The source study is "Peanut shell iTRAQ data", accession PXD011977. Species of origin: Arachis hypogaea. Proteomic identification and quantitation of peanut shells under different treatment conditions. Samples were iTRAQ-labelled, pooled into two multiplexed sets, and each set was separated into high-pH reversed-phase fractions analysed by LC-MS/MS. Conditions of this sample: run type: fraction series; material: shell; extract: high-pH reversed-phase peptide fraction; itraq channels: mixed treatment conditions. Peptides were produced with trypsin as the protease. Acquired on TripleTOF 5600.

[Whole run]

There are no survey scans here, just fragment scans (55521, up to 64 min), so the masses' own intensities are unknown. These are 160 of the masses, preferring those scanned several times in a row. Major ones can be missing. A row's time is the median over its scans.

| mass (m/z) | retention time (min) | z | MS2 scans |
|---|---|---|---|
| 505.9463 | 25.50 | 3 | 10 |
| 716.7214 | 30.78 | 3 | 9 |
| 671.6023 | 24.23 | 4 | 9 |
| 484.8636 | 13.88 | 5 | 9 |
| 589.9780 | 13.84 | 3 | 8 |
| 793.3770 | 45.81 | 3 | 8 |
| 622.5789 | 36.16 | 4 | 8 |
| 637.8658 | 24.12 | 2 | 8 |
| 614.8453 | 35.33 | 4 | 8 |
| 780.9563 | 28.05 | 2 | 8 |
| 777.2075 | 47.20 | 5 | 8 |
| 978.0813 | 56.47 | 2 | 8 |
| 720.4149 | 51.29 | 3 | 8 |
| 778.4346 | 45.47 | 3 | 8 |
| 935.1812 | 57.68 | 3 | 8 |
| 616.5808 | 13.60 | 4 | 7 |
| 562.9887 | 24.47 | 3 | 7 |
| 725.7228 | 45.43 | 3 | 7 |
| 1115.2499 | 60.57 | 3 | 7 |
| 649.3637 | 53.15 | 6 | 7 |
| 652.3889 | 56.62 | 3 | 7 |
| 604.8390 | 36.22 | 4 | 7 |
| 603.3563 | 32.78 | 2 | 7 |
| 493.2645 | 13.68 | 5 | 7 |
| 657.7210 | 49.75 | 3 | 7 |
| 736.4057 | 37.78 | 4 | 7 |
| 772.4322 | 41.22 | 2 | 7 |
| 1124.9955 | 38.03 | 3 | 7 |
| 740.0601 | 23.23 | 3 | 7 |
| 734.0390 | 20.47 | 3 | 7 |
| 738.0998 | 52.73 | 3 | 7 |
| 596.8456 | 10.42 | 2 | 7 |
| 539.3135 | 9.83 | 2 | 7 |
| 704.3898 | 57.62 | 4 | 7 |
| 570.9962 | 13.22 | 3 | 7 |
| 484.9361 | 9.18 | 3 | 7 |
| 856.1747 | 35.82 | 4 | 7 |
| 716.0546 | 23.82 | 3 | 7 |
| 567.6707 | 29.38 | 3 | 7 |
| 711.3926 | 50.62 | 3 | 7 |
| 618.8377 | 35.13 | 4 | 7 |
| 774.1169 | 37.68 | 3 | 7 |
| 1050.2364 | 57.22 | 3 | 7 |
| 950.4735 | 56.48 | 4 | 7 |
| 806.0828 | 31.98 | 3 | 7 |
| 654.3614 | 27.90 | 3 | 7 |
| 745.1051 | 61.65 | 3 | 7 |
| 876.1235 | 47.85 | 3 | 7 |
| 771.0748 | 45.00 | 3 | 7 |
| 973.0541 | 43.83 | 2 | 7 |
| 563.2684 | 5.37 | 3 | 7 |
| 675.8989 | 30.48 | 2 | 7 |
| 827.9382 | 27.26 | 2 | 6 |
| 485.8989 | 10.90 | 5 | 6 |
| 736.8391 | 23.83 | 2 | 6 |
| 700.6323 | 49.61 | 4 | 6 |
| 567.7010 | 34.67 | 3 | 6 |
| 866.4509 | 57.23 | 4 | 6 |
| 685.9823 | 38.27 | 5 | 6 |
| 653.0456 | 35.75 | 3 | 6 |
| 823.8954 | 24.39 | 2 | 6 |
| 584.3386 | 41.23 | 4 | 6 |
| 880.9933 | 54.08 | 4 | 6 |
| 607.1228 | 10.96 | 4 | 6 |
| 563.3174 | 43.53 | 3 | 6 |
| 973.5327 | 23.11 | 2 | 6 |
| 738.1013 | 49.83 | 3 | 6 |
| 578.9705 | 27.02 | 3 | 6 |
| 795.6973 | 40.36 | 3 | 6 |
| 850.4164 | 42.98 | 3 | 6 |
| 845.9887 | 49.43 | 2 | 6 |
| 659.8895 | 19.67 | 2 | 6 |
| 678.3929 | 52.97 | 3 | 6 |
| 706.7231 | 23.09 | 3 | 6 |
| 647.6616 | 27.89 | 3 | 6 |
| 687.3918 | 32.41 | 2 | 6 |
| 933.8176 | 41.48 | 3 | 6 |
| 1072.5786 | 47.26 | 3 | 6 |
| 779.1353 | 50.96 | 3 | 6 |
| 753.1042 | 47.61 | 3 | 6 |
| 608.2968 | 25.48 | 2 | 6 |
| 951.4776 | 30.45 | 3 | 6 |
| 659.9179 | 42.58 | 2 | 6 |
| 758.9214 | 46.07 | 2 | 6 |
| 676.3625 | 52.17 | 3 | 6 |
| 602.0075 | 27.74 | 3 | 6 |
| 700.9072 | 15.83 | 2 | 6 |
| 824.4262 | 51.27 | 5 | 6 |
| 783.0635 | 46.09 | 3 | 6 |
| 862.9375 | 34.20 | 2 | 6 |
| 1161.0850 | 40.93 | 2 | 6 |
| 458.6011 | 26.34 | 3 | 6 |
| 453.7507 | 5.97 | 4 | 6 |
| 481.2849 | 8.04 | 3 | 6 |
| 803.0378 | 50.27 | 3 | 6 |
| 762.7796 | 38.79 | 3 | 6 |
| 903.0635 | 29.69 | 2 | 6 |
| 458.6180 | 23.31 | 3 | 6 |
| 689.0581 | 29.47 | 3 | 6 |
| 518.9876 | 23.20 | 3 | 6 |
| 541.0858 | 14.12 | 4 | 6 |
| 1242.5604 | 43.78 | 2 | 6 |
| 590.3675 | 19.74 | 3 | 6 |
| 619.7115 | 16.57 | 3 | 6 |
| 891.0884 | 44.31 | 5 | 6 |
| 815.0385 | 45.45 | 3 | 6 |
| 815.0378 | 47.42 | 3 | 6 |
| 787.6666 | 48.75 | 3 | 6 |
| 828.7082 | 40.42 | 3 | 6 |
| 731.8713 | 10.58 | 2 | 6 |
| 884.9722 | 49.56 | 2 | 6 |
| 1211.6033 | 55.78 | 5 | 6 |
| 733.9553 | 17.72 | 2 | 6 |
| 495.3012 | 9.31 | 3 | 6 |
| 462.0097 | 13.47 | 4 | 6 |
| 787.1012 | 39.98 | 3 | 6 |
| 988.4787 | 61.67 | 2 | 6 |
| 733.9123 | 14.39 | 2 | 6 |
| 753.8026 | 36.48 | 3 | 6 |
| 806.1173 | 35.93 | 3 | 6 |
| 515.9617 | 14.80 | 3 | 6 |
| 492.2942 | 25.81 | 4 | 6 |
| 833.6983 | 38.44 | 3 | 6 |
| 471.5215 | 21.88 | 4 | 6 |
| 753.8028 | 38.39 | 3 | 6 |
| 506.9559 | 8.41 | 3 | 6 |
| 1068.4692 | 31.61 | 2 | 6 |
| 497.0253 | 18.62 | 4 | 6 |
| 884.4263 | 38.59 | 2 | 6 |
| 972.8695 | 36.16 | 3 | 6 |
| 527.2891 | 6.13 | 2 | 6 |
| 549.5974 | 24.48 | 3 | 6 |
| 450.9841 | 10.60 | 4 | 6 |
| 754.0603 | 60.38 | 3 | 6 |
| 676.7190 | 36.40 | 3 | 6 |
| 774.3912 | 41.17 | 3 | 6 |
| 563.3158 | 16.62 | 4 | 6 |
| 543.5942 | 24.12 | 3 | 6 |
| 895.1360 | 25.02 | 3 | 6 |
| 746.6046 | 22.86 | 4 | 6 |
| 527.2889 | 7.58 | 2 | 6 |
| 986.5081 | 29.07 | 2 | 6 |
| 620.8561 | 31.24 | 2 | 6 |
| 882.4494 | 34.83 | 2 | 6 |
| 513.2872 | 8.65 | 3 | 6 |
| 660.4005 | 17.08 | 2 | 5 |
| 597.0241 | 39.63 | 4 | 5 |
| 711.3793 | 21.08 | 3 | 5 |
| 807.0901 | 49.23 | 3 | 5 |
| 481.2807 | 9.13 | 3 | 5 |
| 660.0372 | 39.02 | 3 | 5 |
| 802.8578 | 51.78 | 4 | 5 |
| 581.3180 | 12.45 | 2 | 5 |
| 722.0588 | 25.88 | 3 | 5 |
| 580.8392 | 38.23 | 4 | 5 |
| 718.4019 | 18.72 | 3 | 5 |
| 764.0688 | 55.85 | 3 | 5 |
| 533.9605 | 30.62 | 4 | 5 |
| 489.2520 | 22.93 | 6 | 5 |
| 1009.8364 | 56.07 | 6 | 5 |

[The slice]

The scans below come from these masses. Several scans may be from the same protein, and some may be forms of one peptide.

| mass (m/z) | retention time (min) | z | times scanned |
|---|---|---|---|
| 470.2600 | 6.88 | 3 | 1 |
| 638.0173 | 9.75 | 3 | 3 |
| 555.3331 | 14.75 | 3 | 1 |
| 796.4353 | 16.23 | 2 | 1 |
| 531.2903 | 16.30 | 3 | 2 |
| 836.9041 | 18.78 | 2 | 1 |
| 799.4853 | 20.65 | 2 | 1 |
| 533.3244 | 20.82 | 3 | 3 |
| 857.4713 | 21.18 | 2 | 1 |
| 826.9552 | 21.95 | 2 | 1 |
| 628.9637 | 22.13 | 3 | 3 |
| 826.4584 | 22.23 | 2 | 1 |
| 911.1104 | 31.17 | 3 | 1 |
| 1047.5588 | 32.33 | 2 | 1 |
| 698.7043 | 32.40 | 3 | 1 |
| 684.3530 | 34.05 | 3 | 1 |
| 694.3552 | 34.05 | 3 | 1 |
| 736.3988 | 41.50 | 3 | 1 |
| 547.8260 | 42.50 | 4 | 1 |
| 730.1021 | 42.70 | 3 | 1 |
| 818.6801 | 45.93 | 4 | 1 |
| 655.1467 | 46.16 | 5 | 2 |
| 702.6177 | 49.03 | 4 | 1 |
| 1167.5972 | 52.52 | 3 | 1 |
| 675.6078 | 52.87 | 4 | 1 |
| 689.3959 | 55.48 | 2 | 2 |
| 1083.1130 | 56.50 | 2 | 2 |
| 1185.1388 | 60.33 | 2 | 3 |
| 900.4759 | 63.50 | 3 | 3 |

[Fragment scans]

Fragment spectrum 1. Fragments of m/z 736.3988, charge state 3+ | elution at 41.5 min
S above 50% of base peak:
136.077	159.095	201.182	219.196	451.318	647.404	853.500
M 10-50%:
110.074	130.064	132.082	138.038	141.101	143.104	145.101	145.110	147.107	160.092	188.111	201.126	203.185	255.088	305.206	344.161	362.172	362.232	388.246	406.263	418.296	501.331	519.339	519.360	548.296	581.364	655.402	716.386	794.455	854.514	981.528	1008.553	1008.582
Identified fragments:
mz,ion
451.318,y1 +K(+304.21)
655.402,y3 +GF
853.500,y5 +PT
406.263,b1 +(+304.21)-T
519.339,b2 +I
647.404,b3 +Q
794.455,b4 +F
1008.553,b6 +VD
581.364,y2-17
501.331,b2-18
159.095,immonium W
Match: (+304.21)-TIQFVDWC(+57.02)PTGFK(+304.21) (confidence 99%)
Protein: Tubulin alpha chain (Ahy_A07g033303, A0A445BU13)

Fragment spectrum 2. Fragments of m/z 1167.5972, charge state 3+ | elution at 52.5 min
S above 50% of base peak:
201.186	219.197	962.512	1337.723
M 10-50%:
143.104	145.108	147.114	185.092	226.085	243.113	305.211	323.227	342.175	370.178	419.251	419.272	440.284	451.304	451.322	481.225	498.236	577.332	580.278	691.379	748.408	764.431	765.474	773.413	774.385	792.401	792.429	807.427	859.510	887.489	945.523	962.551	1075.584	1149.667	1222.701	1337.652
Identified fragments: none made
Match: no peptide assigned

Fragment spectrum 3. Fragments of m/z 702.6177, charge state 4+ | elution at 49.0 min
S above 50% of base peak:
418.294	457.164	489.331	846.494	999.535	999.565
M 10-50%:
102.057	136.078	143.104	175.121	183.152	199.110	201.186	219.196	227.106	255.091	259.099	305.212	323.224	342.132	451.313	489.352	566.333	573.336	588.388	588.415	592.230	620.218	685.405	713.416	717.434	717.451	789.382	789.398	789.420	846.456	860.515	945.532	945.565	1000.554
Identified fragments:
mz,ion
175.121,y1 +R
573.336,y5
789.420,y7 +SE
999.535,y9 +PL
418.294,b1 +(+304.21)-L
489.331,b2 +A
588.415,b3 +V
717.451,b4 +E
846.494,b5 +E
945.565,b6 +V
199.110,internal PE-28
227.106,internal PE
342.132,internal PED
457.164,internal PEDD
102.057,immonium E
136.078,immonium Y
305.212,whole tag
Match: (+304.21)-LAVEEVPEDDYMLPLSEAEVVR (confidence 90%)
Protein: 3-methyl-2-oxobutanoate dehydrogenase (2-methylpropanoyl-transferring) (Ahy_A05g023037, A0A445D2C3)

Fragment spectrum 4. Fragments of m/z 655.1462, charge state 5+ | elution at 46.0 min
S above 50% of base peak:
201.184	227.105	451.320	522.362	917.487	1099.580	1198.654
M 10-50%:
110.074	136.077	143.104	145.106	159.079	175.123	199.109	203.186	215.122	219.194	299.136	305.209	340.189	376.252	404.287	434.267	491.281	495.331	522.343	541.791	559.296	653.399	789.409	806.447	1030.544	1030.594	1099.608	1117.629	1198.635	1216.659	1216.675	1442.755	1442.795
Identified fragments:
mz,ion
451.320,y1 +K(+304.21)
522.362,y2 +A
653.399,y3 +M
541.791,y7^2
376.252,b1 +(+304.21)-A
789.409,b4 +FHE
917.487,b5 +Q
1030.544,b6 +L
559.296,b7^2 +S
1216.659,b8 +V
1442.755,b10 +PE
1099.580,b7-18
1198.654,b8-18
495.331,a2
199.109,internal PE-28
227.105,internal PE
299.136,internal PSN
340.189,internal PEI
110.074,immonium H
Match: (+304.21)-AFHEQLSVPEITSAVFEPSNMMAK(+304.21) (confidence 90%)
Protein: a variant or close relative of Tubulin alpha chain (Ahy_A07g033303, A0A445BU13)

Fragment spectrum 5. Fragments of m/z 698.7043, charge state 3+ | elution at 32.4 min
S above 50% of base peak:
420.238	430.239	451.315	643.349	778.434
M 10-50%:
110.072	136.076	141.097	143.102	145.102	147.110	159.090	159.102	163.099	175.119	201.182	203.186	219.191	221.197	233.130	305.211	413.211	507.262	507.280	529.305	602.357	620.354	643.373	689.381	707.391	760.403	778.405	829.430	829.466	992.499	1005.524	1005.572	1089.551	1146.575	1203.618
Identified fragments:
mz,ion
175.119,y1 +R
430.239,y4 +PTG
529.305,y5 +V
643.349,y6 +N
829.430,y7 +W
992.499,y8 +Y
1089.551,y9 +P
1146.575,y10 +G
420.238,b1 +(+304.21)-D
507.280,b2 +S
620.354,b3 +I
707.391,b4 +S
778.434,b5 +A
1005.572,b8 +IGG
413.211,y4-17
689.381,b4-18
760.403,b5-18
136.076,immonium Y
159.090,immonium W
305.211,whole tag
Match: (+304.21)-DSISAIGGPYWNVPTGR (confidence 99%)
Protein: Peroxidase (Ahy_A03g015616, A0A445E0U7)

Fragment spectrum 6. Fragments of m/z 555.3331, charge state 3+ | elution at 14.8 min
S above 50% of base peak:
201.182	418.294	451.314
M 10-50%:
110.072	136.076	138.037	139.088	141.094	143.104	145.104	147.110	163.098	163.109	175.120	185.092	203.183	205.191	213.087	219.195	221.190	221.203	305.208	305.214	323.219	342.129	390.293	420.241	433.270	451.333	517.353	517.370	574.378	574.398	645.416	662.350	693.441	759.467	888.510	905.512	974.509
Identified fragments:
mz,ion
451.314,y1 +K(+304.21)
693.441,y3 +EI
905.512,y5 +PD
418.294,b1 +(+304.21)-I
517.370,b2 +V
574.378,b3 +G
645.416,b4 +A
759.467,b5 +N
888.510,y5-17
390.293,a1
342.129,internal PDE
305.208,whole tag
Match: (+304.21)-IVGANPDEIK(+304.21) (confidence 99%)
Protein: Thioredoxin domain-containing protein (Ahy_B08g093147, A0A444Y5J4)

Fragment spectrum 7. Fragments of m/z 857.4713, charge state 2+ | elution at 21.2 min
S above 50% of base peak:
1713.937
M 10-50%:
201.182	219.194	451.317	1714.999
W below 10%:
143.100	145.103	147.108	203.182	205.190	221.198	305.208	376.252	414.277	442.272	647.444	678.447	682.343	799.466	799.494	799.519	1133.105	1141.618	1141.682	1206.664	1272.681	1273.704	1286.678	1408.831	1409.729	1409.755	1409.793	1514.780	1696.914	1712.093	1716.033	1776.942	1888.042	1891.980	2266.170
Identified fragments:
mz,ion
799.466,y8
1141.618,y12
1272.681,y13 +M
442.272,b1 +(+304.21)-H
414.277,a1
1713.937,parent
Match: (+304.21)-HMGVAN(+0.98)GIVNAIGR (confidence 55%)
Protein: Short-chain dehydrogenase TIC 32 (Ahy_A09g042502, A0A445BG39), if the peptide is right

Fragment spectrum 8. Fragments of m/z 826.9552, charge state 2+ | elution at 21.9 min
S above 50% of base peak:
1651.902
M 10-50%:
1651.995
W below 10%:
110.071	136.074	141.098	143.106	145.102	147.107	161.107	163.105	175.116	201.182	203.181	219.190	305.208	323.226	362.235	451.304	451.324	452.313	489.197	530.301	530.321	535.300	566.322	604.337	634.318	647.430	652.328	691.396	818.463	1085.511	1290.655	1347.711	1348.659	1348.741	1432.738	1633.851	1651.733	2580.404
Identified fragments:
mz,ion
175.116,y1 +R
634.318,y6
1290.655,y12
362.235,b1 +(+304.21)-G
604.337,b3 +NQ
818.463,b5 +LT
1651.902,parent
305.208,whole tag
Match: (+304.21)-GNQLTSLPASFGR selected as M+1 (confidence 50%)
Protein: Disease resistance R13L4/SHOC-2-like LRR domain-containing protein (Ahy_Scaffold1g107237, A0A444WV47), if the peptide is right

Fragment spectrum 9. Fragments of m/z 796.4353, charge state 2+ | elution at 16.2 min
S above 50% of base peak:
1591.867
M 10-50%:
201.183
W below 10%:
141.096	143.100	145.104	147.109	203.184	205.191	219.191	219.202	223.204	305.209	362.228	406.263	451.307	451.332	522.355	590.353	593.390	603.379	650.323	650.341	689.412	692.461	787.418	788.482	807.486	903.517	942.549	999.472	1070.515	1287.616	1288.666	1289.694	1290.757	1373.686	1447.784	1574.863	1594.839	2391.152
Identified fragments:
mz,ion
522.355,y2 +AK(+304.21)
593.390,y3 +A
942.549,y6 +FMA
406.263,b1 +(+304.21)-T
650.323,b3 +ED
999.472,b6 +FMA
1070.515,b7 +A
787.418,parent-18^2
1591.867,parent
Match: (+304.21)-TEDFMAAAK(+304.21) (confidence 90%)
Protein: Aconitase/3-isopropylmalate dehydratase large subunit alpha/beta/alpha domain-containing protein (Ahy_A08g041269, A0A445C252)

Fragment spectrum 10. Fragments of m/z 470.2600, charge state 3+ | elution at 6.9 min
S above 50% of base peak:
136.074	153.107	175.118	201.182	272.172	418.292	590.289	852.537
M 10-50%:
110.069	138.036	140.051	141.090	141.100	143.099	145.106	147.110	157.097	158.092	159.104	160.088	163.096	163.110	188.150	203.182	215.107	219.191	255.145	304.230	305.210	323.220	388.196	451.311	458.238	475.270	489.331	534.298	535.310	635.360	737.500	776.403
Identified fragments:
mz,ion
175.118,y1 +R
475.270,y4 +QTA
590.289,y5 +D
776.403,y7 +SV
418.292,b1 +(+304.21)-L
489.331,b2 +A
158.092,y1-17
458.238,y4-17
305.210,whole tag
Match: (+304.21)-LASGSVDQTAR (confidence 99%)
Protein: Uncharacterized protein (Ahy_A01g004502, A0A445EW89)

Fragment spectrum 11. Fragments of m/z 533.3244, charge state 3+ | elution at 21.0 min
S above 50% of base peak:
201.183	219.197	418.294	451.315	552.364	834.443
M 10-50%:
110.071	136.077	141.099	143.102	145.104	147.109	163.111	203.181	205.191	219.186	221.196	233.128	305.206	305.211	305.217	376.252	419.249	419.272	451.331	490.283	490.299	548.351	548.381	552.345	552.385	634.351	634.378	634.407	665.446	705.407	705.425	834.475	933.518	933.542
Identified fragments:
mz,ion
451.315,y1 +K(+304.21)
552.364,y2 +T
665.446,y3 +L
418.294,b1 +(+304.21)-L
634.378,b3 +SE
705.407,b4 +A
834.443,b5 +E
933.518,b6 +V
305.211,whole tag
Match: (+304.21)-LSEAEVLTK(+304.21) (confidence 99%)
Protein: protein disulfide-isomerase (Ahy_A07g037335, A0A444Y916)

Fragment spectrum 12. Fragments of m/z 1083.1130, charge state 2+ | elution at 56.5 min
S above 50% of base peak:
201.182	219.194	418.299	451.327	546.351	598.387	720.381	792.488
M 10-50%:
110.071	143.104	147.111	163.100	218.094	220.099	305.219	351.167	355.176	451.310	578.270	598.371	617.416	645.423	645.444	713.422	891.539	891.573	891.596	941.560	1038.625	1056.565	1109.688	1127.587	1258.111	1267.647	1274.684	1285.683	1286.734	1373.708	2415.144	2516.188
Identified fragments:
mz,ion
451.310,y1 +K(+304.21)
598.387,y2 +F
713.422,y3 +D
1056.565,y6 +DID
1127.587,y7 +A
1373.708,y9 +VF
418.299,b1 +(+304.21)-L
546.351,b2 +Q
645.423,b3 +V
792.488,b4 +F
891.573,b5 +V
1038.625,b6 +F
1109.688,b7 +A
Match: (+304.21)-LQVFVFADIDDFK(+304.21) (confidence 99%)
Protein: protein disulfide-isomerase (Ahy_A07g037335, A0A444Y916)

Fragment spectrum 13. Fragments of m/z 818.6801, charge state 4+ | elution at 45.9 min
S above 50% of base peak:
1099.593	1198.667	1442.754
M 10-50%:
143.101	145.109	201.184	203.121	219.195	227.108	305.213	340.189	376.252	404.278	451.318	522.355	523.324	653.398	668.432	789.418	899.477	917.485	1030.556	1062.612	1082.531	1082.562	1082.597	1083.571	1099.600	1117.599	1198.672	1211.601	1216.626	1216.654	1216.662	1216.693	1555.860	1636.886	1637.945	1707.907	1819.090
The same neutral mass as scan 4, in a different charge state and at about the same time. Shared peaks include that scan's b4, b5, b6, b8, b10, y1, y2 and y3.
Identified fragments:
mz,ion
451.318,y1 +K(+304.21)
522.355,y2 +A
653.398,y3 +M
1082.562,y7
1211.601,y8 +E
376.252,b1 +(+304.21)-A
523.324,b2 +F
789.418,b4 +HE
917.485,b5 +Q
1030.556,b6 +L
1117.599,b7 +S
1216.662,b8 +V
1442.754,b10 +PE
1555.860,b11 +I
899.477,b5-18
1099.593,b7-18
1198.667,b8-18
340.189,internal PEI
305.213,whole tag
1083.571,y7 M+1
Match: (+304.21)-AFHEQLSVPEITSAVFEPSNMMAK(+304.21) (confidence 99%)
Protein: a variant or close relative of Tubulin alpha chain (Ahy_A07g033303, A0A445BU13)

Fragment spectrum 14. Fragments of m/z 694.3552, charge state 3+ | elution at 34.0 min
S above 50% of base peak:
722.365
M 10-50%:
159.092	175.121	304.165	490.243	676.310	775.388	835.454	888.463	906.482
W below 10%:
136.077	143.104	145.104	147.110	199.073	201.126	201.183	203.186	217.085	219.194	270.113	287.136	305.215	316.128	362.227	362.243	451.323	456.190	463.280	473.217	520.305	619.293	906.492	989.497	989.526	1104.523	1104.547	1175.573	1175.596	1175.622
Identified fragments:
mz,ion
175.121,y1 +R
304.165,y2 +E
490.243,y3 +W
619.293,y4 +E
676.310,y5 +G
775.388,y6 +V
888.463,y7 +L
989.497,y8 +T
1104.523,y9 +D
1175.573,y10 +A
463.280,b2 +(+304.21)-GT
520.305,b3 +G
722.365,b5 +SD
835.454,b6 +L
906.482,b7 +A
287.136,y2-17
473.217,y3-17
1175.596,b10-18
199.073,internal DT-18
217.085,internal DT
316.128,internal EW
159.092,immonium W
305.215,whole tag
Match: (+304.21)-GTGSDLAADTLVGEWER (confidence 99%)
Protein: a variant or close relative of PPIase cyclophilin-type domain-containing protein (Ahy_B03g065517, A0A445A1Y7)

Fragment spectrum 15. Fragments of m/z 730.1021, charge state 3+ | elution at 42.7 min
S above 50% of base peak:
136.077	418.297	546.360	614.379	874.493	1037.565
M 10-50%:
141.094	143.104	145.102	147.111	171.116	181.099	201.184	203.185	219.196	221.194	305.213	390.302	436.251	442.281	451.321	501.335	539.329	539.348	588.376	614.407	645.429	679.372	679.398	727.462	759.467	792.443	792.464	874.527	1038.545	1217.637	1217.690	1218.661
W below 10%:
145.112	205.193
Identified fragments:
mz,ion
451.321,y1 +K(+304.21)
614.379,y2 +Y
727.462,y3 +L
418.297,b1 +(+304.21)-L
546.360,b2 +Q
645.429,b3 +V
759.467,b4 +N
874.493,b5 +D
1037.565,b6 +Y
1217.637,b8-18
390.302,a1
136.077,immonium Y
305.213,whole tag
Match: (+304.21)-LQVNDYPTLLLYK(+304.21) (confidence 99%)
Protein: protein disulfide-isomerase (Ahy_A07g037335, A0A444Y916)

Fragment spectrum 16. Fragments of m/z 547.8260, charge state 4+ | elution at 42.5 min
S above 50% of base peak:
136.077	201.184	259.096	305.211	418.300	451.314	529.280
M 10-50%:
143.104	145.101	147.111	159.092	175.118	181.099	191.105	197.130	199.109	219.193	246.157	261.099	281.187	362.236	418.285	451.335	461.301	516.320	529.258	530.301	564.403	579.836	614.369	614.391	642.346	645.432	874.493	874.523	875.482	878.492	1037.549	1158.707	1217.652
Same neutral mass as scan 15, at another charge and at about the same time. Recurring here: scan 15's b1, b3, b5, b6, y1 and y2.
Identified fragments:
mz,ion
451.314,y1 +K(+304.21)
614.391,y2 +Y
418.300,b1 +(+304.21)-L
645.432,b3 +QV
874.493,b5 +ND
1037.549,b6 +Y
1217.652,b8-18
136.077,immonium Y
305.211,whole tag
Match: (+304.21)-LQVNDYPTLLLYK(+304.21) (confidence 99%)
Protein: protein disulfide-isomerase (Ahy_A07g037335, A0A444Y916)

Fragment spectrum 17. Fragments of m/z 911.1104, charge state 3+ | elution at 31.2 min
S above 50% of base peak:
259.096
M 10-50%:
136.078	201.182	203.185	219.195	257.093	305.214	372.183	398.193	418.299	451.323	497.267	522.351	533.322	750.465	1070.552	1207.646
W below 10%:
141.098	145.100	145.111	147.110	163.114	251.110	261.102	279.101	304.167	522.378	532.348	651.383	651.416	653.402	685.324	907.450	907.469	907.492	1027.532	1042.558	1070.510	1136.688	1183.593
Identified fragments:
mz,ion
451.323,y1 +K(+304.21)
522.351,y2 +A
653.402,y3 +M
1027.532,y6 +MEN
418.299,b1 +(+304.21)-L
533.322,b2 +N(+0.98)
907.469,b6
1070.510,b7 +Y
1183.593,b8 +I
136.078,immonium Y
305.214,whole tag
Match: (+304.21)-LN(+0.98)ESTGYIDYDQMENMAK(+304.21) (confidence 95%)
Protein: a variant or close relative of Serine hydroxymethyltransferase (Ahy_Scaffold1g107467, A0A444WW04)

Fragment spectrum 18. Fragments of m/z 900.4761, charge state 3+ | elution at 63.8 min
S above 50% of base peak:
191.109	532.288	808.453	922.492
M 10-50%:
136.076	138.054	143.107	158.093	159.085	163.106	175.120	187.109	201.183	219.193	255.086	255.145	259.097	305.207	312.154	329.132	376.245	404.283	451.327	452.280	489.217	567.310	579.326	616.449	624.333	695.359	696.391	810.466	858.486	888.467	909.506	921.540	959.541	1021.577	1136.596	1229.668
Identified fragments:
mz,ion
175.120,y1 +R
532.288,y4 +PYP
858.486,y7 +NLV
959.541,y8 +T
452.280,b1 +(+304.21)-F
567.310,b2 +D
624.333,b3 +G
695.359,b4 +A
808.453,b5 +I
922.492,b6 +N
1021.577,b7 +V
1136.596,b8 +D
158.093,y1-17
255.145,y2-17
136.076,immonium Y
Match: (+304.21)-FDGAINVDVTEFQTNLVPYPR (confidence 50%) / (+304.21)-FDGALNVDVTEFQTNLVPYPR (confidence 50%)
Protein: Tubulin alpha chain (Ahy_A07g033303, A0A445BU13)

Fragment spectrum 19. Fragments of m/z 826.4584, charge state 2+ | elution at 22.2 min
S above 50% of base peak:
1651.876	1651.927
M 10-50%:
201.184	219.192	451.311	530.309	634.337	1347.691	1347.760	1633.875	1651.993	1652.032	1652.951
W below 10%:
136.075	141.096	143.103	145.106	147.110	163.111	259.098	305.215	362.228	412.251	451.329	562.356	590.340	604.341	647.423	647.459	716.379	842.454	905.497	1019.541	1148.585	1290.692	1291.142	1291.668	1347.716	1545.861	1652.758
Identified fragments:
mz,ion
634.337,y6
1290.692,y12
604.341,b3 +(+304.21)-GNQ
1651.927,parent
305.215,whole tag
Match: (+304.21)-GNQLTSLPASFGR (confidence 85%)
Protein: Disease resistance R13L4/SHOC-2-like LRR domain-containing protein (Ahy_Scaffold1g107237, A0A444WV47)

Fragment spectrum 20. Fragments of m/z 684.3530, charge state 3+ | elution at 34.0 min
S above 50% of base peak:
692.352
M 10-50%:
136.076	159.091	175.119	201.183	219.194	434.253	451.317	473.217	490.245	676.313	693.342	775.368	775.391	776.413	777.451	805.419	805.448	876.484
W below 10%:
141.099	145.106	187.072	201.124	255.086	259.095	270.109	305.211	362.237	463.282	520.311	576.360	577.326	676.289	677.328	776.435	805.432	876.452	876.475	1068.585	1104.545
Identified fragments:
mz,ion
175.119,y1 +R
490.245,y3 +WE
676.313,y5 +GE
775.368,y6 +V
1104.545,y9 +DTL
362.237,b1 +(+304.21)-G
463.282,b2 +T
520.311,b3 +G
577.326,b4 +G
692.352,b5 +D
805.432,b6 +L
876.475,b7 +A
473.217,y3-17
187.072,internal AD
159.091,immonium W
Match: (+304.21)-GTGGDLAADTLVGEWER (confidence 99%)
Protein: PPIase cyclophilin-type domain-containing protein (Ahy_B03g065517, A0A445A1Y7)

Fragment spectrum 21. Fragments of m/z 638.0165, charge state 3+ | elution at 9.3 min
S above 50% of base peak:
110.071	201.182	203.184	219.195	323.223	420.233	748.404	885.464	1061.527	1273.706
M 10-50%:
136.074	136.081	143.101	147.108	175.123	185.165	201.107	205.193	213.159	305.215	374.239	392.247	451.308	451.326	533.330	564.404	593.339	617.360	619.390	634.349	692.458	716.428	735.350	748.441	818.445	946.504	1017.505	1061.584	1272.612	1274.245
Identified fragments:
mz,ion
451.326,y1 +K(+304.21)
564.404,y2 +I
692.458,y3 +Q
420.233,b1 +(+304.21)-D
533.330,b2 +I
748.404,b4 +TN
885.464,b5 +H
392.247,a1
110.071,immonium H
136.074,immonium Y
Match: (+304.21)-DITNHYGDQIK(+304.21) (confidence 99%)
Protein: Chitinase-like protein (B4UW50)

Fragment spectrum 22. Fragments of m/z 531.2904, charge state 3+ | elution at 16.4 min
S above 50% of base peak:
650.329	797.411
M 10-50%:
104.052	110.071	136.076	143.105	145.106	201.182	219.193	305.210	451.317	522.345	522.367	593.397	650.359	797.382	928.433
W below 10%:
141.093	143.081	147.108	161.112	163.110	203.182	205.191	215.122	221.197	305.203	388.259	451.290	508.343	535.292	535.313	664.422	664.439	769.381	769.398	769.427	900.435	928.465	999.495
The same neutral mass as scan 9, at another charge and at about the same time. The peaks in common include scan 9's b3, b6, y2 and y3.
Identified fragments:
mz,ion
451.317,y1 +K(+304.21)
522.345,y2 +A
593.397,y3 +A
664.422,y4 +A
535.292,b2 +(+304.21)-TE
650.329,b3 +D
797.411,b4 +F
928.433,b5 +M
999.495,b6 +A
769.398,a4
143.081,internal AA
104.052,immonium M
305.210,whole tag
Match: (+304.21)-TEDFMAAAK(+304.21) (confidence 99%)
Protein: Aconitase/3-isopropylmalate dehydratase large subunit alpha/beta/alpha domain-containing protein (Ahy_A08g041269, A0A445C252)

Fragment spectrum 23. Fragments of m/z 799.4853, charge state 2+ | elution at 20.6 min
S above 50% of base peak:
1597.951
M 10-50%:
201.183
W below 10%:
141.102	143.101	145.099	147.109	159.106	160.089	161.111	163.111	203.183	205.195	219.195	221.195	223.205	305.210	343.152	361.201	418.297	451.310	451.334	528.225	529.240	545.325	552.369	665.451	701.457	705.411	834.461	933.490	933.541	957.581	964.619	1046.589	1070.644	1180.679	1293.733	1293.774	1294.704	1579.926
The same neutral mass as scan 11, at another charge and at about the same time. Recurring here: that scan's b1, b4, b5, y2 and y3.
Identified fragments:
mz,ion
552.369,y2 +TK(+304.21)
665.451,y3 +L
1180.679,y8
418.297,b1 +(+304.21)-L
705.411,b4 +SEA
834.461,b5 +E
1046.589,b7 +VL
Match: (+304.21)-LSEAEVLTK(+304.21) (confidence 90%)
Protein: protein disulfide-isomerase (Ahy_A07g037335, A0A444Y916)

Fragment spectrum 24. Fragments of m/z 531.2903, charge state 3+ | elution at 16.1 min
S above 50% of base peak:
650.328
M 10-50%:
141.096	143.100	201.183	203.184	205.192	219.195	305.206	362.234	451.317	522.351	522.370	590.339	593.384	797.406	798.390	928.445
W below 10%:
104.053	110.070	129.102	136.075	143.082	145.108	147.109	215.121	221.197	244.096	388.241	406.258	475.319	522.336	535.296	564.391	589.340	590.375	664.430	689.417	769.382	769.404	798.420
Same precursor as scan 22 and at about the same time. Recurring here: scan 22's b2, b3, b4, b5, y1, y2, y3 and y4.
Identified fragments:
mz,ion
451.317,y1 +K(+304.21)
522.351,y2 +A
593.384,y3 +A
664.430,y4 +A
406.258,b1 +(+304.21)-T
535.296,b2 +E
650.328,b3 +D
797.406,b4 +F
928.445,b5 +M
769.404,a4
143.082,internal AA
104.053,immonium M
Match: (+304.21)-TEDFMAAAK(+304.21) (confidence 99%)
Protein: Aconitase/3-isopropylmalate dehydratase large subunit alpha/beta/alpha domain-containing protein (Ahy_A08g041269, A0A445C252)

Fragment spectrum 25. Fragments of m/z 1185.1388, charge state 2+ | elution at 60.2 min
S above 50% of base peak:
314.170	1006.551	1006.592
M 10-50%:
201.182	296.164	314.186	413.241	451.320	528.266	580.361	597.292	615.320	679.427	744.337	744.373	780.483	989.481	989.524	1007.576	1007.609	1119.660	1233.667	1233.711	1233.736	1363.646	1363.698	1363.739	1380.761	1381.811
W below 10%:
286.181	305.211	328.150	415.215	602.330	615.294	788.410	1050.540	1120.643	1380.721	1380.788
Identified fragments:
mz,ion
451.320,y1 +K(+304.21)
580.361,y2 +E
679.427,y3 +V
780.483,y4 +T
1006.592,y6 +PE
1119.660,y7 +L
1233.711,y8 +N
1380.761,y9 +F
314.170,b3 +(+42.01)-ASI
413.241,b4 +V
528.266,b5 +D
615.294,b6 +S
989.481,b9 +FNL
1363.698,b12 +FNL
1363.739,y9-17
296.164,b3-18
597.292,b6-18
286.181,a3
328.150,internal PET
305.211,whole tag
Match: (+42.01)-ASIVDSFNLFNLPETVEK(+304.21) (confidence 99%)
Protein: SHSP domain-containing protein (Ahy_B04g070048, A0A444ZEG4)

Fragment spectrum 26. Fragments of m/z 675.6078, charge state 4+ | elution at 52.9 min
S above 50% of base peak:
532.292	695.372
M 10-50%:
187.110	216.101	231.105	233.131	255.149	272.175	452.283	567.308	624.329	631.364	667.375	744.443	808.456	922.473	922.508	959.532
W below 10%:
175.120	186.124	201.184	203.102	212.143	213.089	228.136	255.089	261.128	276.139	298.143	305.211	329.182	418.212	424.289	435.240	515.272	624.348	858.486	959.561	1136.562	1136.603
Identified fragments:
mz,ion
175.120,y1 +R
272.175,y2 +P
435.240,y3 +Y
532.292,y4 +P
631.364,y5 +V
744.443,y6 +L
858.486,y7 +N
959.532,y8 +T
452.283,b1 +(+304.21)-F
567.308,b2 +D
624.329,b3 +G
695.372,b4 +A
808.456,b5 +I
922.508,b6 +N
1136.603,b8 +VD
255.149,y2-17
418.212,y3-17
515.272,y4-17
424.289,a1
667.375,a4
216.101,internal TN
228.136,internal IN
233.131,internal PY-28
261.128,internal PY
329.182,internal TNL
Match: (+304.21)-FDGAINVDVTEFQTNLVPYPR (confidence 50%) / (+304.21)-FDGALNVDVTEFQTNLVPYPR (confidence 50%)
Protein: Tubulin alpha chain (Ahy_A07g033303, A0A445BU13)

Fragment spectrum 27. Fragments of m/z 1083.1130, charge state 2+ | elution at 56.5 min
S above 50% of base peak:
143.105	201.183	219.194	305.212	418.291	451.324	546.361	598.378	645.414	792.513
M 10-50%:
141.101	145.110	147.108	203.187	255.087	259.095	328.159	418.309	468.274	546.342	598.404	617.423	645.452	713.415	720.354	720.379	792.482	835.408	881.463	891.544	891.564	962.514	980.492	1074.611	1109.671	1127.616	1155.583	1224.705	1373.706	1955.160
The same precursor as scan 12 and at about the same time. The peaks in common include that scan's b2, b3, b4, b5, b7, y2, y3 and y9.
Identified fragments:
mz,ion
451.324,y1 +K(+304.21)
598.378,y2 +F
713.415,y3 +D
1373.706,y9
418.291,b1 +(+304.21)-L
546.361,b2 +Q
645.414,b3 +V
792.482,b4 +F
891.564,b5 +V
1109.671,b7 +FA
1224.705,b8 +D
617.423,a3
1074.611,parent-17^2
305.212,whole tag
Match: (+304.21)-LQVFVFADIDDFK(+304.21) (confidence 99%)
Protein: protein disulfide-isomerase (Ahy_A07g037335, A0A444Y916)

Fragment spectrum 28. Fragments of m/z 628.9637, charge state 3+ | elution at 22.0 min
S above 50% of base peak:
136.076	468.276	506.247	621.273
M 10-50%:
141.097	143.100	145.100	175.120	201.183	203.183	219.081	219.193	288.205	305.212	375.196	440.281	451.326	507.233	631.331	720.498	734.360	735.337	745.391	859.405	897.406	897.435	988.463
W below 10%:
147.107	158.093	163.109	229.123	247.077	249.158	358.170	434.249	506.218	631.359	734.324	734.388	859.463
Identified fragments:
mz,ion
175.120,y1 +R
375.196,y3 +AE
506.247,y4 +M
621.273,y5 +D
734.360,y6 +I
897.406,y7 +Y
468.276,b1 +(+304.21)-Y
631.331,b2 +Y
745.391,b4 +GG
988.463,b6 +NE
158.093,y1-17
358.170,y3-17
440.281,a1
219.081,internal DM-28
247.077,internal DM
136.076,immonium Y
305.212,whole tag
Match: (+304.21)-YYGGNEYIDMAER (confidence 99%)
Protein: a variant or close relative of Serine hydroxymethyltransferase (Ahy_Scaffold1g107467, A0A444WW04)

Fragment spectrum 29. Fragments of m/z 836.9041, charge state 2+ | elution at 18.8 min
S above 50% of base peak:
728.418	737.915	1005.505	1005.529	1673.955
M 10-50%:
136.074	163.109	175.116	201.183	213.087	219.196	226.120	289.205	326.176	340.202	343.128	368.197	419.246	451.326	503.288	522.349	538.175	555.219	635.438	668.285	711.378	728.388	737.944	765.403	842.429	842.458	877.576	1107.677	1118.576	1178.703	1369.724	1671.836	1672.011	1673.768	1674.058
Identified fragments: none made
Match: unassigned

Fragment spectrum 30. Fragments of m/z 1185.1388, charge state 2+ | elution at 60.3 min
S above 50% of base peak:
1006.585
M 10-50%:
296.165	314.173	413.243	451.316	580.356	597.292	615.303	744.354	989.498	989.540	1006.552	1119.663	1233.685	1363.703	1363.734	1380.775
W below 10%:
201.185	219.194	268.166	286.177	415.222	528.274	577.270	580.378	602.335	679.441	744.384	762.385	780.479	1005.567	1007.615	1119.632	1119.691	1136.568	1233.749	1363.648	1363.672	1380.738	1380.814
Same precursor as scan 25 and at about the same time. Recurring here: scan 25's b12, y1, y2, y3, y4, y6, y7 and y9.
Identified fragments:
mz,ion
451.316,y1 +K(+304.21)
580.356,y2 +E
679.441,y3 +V
780.479,y4 +T
1006.585,y6 +PE
1119.663,y7 +L
1380.775,y9 +FN
314.173,b3 +(+42.01)-ASI
413.243,b4 +V
528.274,b5 +D
615.303,b6 +S
989.498,b9 +FNL
1136.568,b10 +F
1363.703,b12 +NL
989.540,y6-17
1363.734,y9-17
296.165,b3-18
597.292,b6-18
744.354,b7-18
286.177,a3
415.222,internal SIVD
Match: (+42.01)-ASIVDSFNLFNLPETVEK(+304.21) (confidence 99%)
Protein: SHSP domain-containing protein (Ahy_B04g070048, A0A444ZEG4)

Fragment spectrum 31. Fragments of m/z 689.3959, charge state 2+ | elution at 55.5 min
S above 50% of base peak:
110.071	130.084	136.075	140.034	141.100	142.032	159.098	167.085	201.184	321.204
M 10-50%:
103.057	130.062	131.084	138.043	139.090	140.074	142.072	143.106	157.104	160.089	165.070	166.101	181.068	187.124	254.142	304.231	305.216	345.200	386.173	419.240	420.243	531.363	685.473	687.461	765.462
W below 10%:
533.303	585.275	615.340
Identified fragments: none made
Match: no reliable match

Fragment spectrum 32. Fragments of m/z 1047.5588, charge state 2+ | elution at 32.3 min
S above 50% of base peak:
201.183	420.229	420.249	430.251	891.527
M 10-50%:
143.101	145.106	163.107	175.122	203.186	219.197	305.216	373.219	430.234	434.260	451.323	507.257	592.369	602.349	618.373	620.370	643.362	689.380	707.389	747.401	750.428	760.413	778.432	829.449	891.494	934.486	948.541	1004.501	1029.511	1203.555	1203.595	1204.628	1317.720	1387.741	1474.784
The same neutral mass as scan 5, at another charge and at about the same time. Recurring here: that scan's b1, b4, b5, y1, y4, y6 and y7.
Identified fragments:
mz,ion
175.122,y1 +R
430.234,y4 +PTG
643.362,y6 +NV
829.449,y7 +W
1203.595,y11
1387.741,y13 +AI
420.249,b1 +(+304.21)-D
620.370,b3 +SI
707.389,b4 +S
778.432,b5 +A
891.494,b6 +I
948.541,b7 +G
602.349,b3-18
689.380,b4-18
760.413,b5-18
592.369,a3
305.216,whole tag
Match: (+304.21)-DSISAIGGPYWNVPTGR (confidence 90%)
Protein: Peroxidase (Ahy_A03g015616, A0A445E0U7)

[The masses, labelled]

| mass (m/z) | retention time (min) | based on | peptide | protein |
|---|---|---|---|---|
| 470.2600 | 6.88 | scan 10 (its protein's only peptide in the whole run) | (+304.21)-LASGSVDQTAR | Uncharacterized protein (A0A445EW89) (rests on one peptide) |
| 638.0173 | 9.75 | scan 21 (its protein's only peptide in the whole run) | (+304.21)-DITNHYGDQIK(+304.21) | Chitinase-like protein (B4UW50) (rests on one peptide) |
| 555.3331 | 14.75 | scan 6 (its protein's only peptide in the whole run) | (+304.21)-IVGANPDEIK(+304.21) | Thioredoxin domain-containing protein (A0A444Y5J4) (rests on one peptide) |
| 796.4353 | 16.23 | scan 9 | (+304.21)-TEDFMAAAK(+304.21) | Aconitase/3-isopropylmalate dehydratase large subunit alpha/beta/alpha domain-containing protein (A0A445C252) |
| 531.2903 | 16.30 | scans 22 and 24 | (+304.21)-TEDFMAAAK(+304.21) | Aconitase/3-isopropylmalate dehydratase large subunit alpha/beta/alpha domain-containing protein (A0A445C252) |
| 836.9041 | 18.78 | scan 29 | unknown | - |
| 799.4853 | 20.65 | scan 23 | (+304.21)-LSEAEVLTK(+304.21) | protein disulfide-isomerase (A0A444Y916) |
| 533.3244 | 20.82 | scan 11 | (+304.21)-LSEAEVLTK(+304.21) | protein disulfide-isomerase (A0A444Y916) |
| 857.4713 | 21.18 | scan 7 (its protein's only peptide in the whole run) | (+304.21)-HMGVAN(+0.98)GIVNAIGR (uncertain) | Short-chain dehydrogenase TIC 32 (A0A445BG39), if the peptide is right (rests on one peptide) |
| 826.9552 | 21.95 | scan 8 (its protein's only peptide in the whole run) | (+304.21)-GNQLTSLPASFGR selected as M+1 (uncertain) | Disease resistance R13L4/SHOC-2-like LRR domain-containing protein (A0A444WV47), if the peptide is right (rests on one peptide) |
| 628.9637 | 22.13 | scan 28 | (+304.21)-YYGGNEYIDMAER | a variant or close relative of Serine hydroxymethyltransferase (A0A444WW04) |
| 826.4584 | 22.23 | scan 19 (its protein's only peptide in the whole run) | (+304.21)-GNQLTSLPASFGR | Disease resistance R13L4/SHOC-2-like LRR domain-containing protein (A0A444WV47) (rests on one peptide) |
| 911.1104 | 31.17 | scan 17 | (+304.21)-LN(+0.98)ESTGYIDYDQMENMAK(+304.21) | a variant or close relative of Serine hydroxymethyltransferase (A0A444WW04) |
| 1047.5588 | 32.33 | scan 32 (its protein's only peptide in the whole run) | (+304.21)-DSISAIGGPYWNVPTGR | Peroxidase (A0A445E0U7) (rests on one peptide) |
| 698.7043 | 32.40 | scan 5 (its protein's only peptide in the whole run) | (+304.21)-DSISAIGGPYWNVPTGR | Peroxidase (A0A445E0U7) (rests on one peptide) |
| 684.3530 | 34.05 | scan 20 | (+304.21)-GTGGDLAADTLVGEWER | PPIase cyclophilin-type domain-containing protein (A0A445A1Y7) |
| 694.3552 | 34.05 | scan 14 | (+304.21)-GTGSDLAADTLVGEWER | a variant or close relative of PPIase cyclophilin-type domain-containing protein (A0A445A1Y7) |
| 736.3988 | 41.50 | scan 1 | (+304.21)-TIQFVDWC(+57.02)PTGFK(+304.21) | Tubulin alpha chain (A0A445BU13) |
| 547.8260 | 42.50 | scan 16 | (+304.21)-LQVNDYPTLLLYK(+304.21) | protein disulfide-isomerase (A0A444Y916) |
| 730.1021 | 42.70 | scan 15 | (+304.21)-LQVNDYPTLLLYK(+304.21) | protein disulfide-isomerase (A0A444Y916) |
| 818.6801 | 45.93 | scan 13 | (+304.21)-AFHEQLSVPEITSAVFEPSNMMAK(+304.21) | a variant or close relative of Tubulin alpha chain (A0A445BU13) |
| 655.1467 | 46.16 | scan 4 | (+304.21)-AFHEQLSVPEITSAVFEPSNMMAK(+304.21) | a variant or close relative of Tubulin alpha chain (A0A445BU13) |
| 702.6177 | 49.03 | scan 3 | (+304.21)-LAVEEVPEDDYMLPLSEAEVVR | 3-methyl-2-oxobutanoate dehydrogenase (2-methylpropanoyl-transferring) (A0A445D2C3) |
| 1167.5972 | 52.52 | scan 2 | unknown | - |
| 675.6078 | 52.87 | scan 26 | (+304.21)-FDGAINVDVTEFQTNLVPYPR (I or L uncertain) | Tubulin alpha chain (A0A445BU13) |
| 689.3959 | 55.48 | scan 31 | unknown | - |
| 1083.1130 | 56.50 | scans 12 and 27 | (+304.21)-LQVFVFADIDDFK(+304.21) | protein disulfide-isomerase (A0A444Y916) |
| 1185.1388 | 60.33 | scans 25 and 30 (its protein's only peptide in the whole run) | (+42.01)-ASIVDSFNLFNLPETVEK(+304.21) | SHSP domain-containing protein (A0A444ZEG4) (rests on one peptide) |
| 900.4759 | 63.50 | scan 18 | (+304.21)-FDGAINVDVTEFQTNLVPYPR (I or L uncertain) | Tubulin alpha chain (A0A445BU13) |

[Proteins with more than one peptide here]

- Scans 1, 4, 13, 18 and 26: 3 peptides of Tubulin alpha chain (Ahy_A07g033303, A0A445BU13) or of its close relatives.
- Scans 11, 12, 15, 16, 23 and 27: 3 peptides of protein disulfide-isomerase (Ahy_A07g037335, A0A444Y916). These scans cover residues 71-79, 315-327 and 491-503 of its 541 residues.
- Scans 14 and 20: 2 peptides of PPIase cyclophilin-type domain-containing protein (Ahy_B03g065517, A0A445A1Y7) or of its close relatives.
- Scans 17 and 28: 2 peptides of Serine hydroxymethyltransferase (Ahy_Scaffold1g107467, A0A444WW04) or of its close relatives.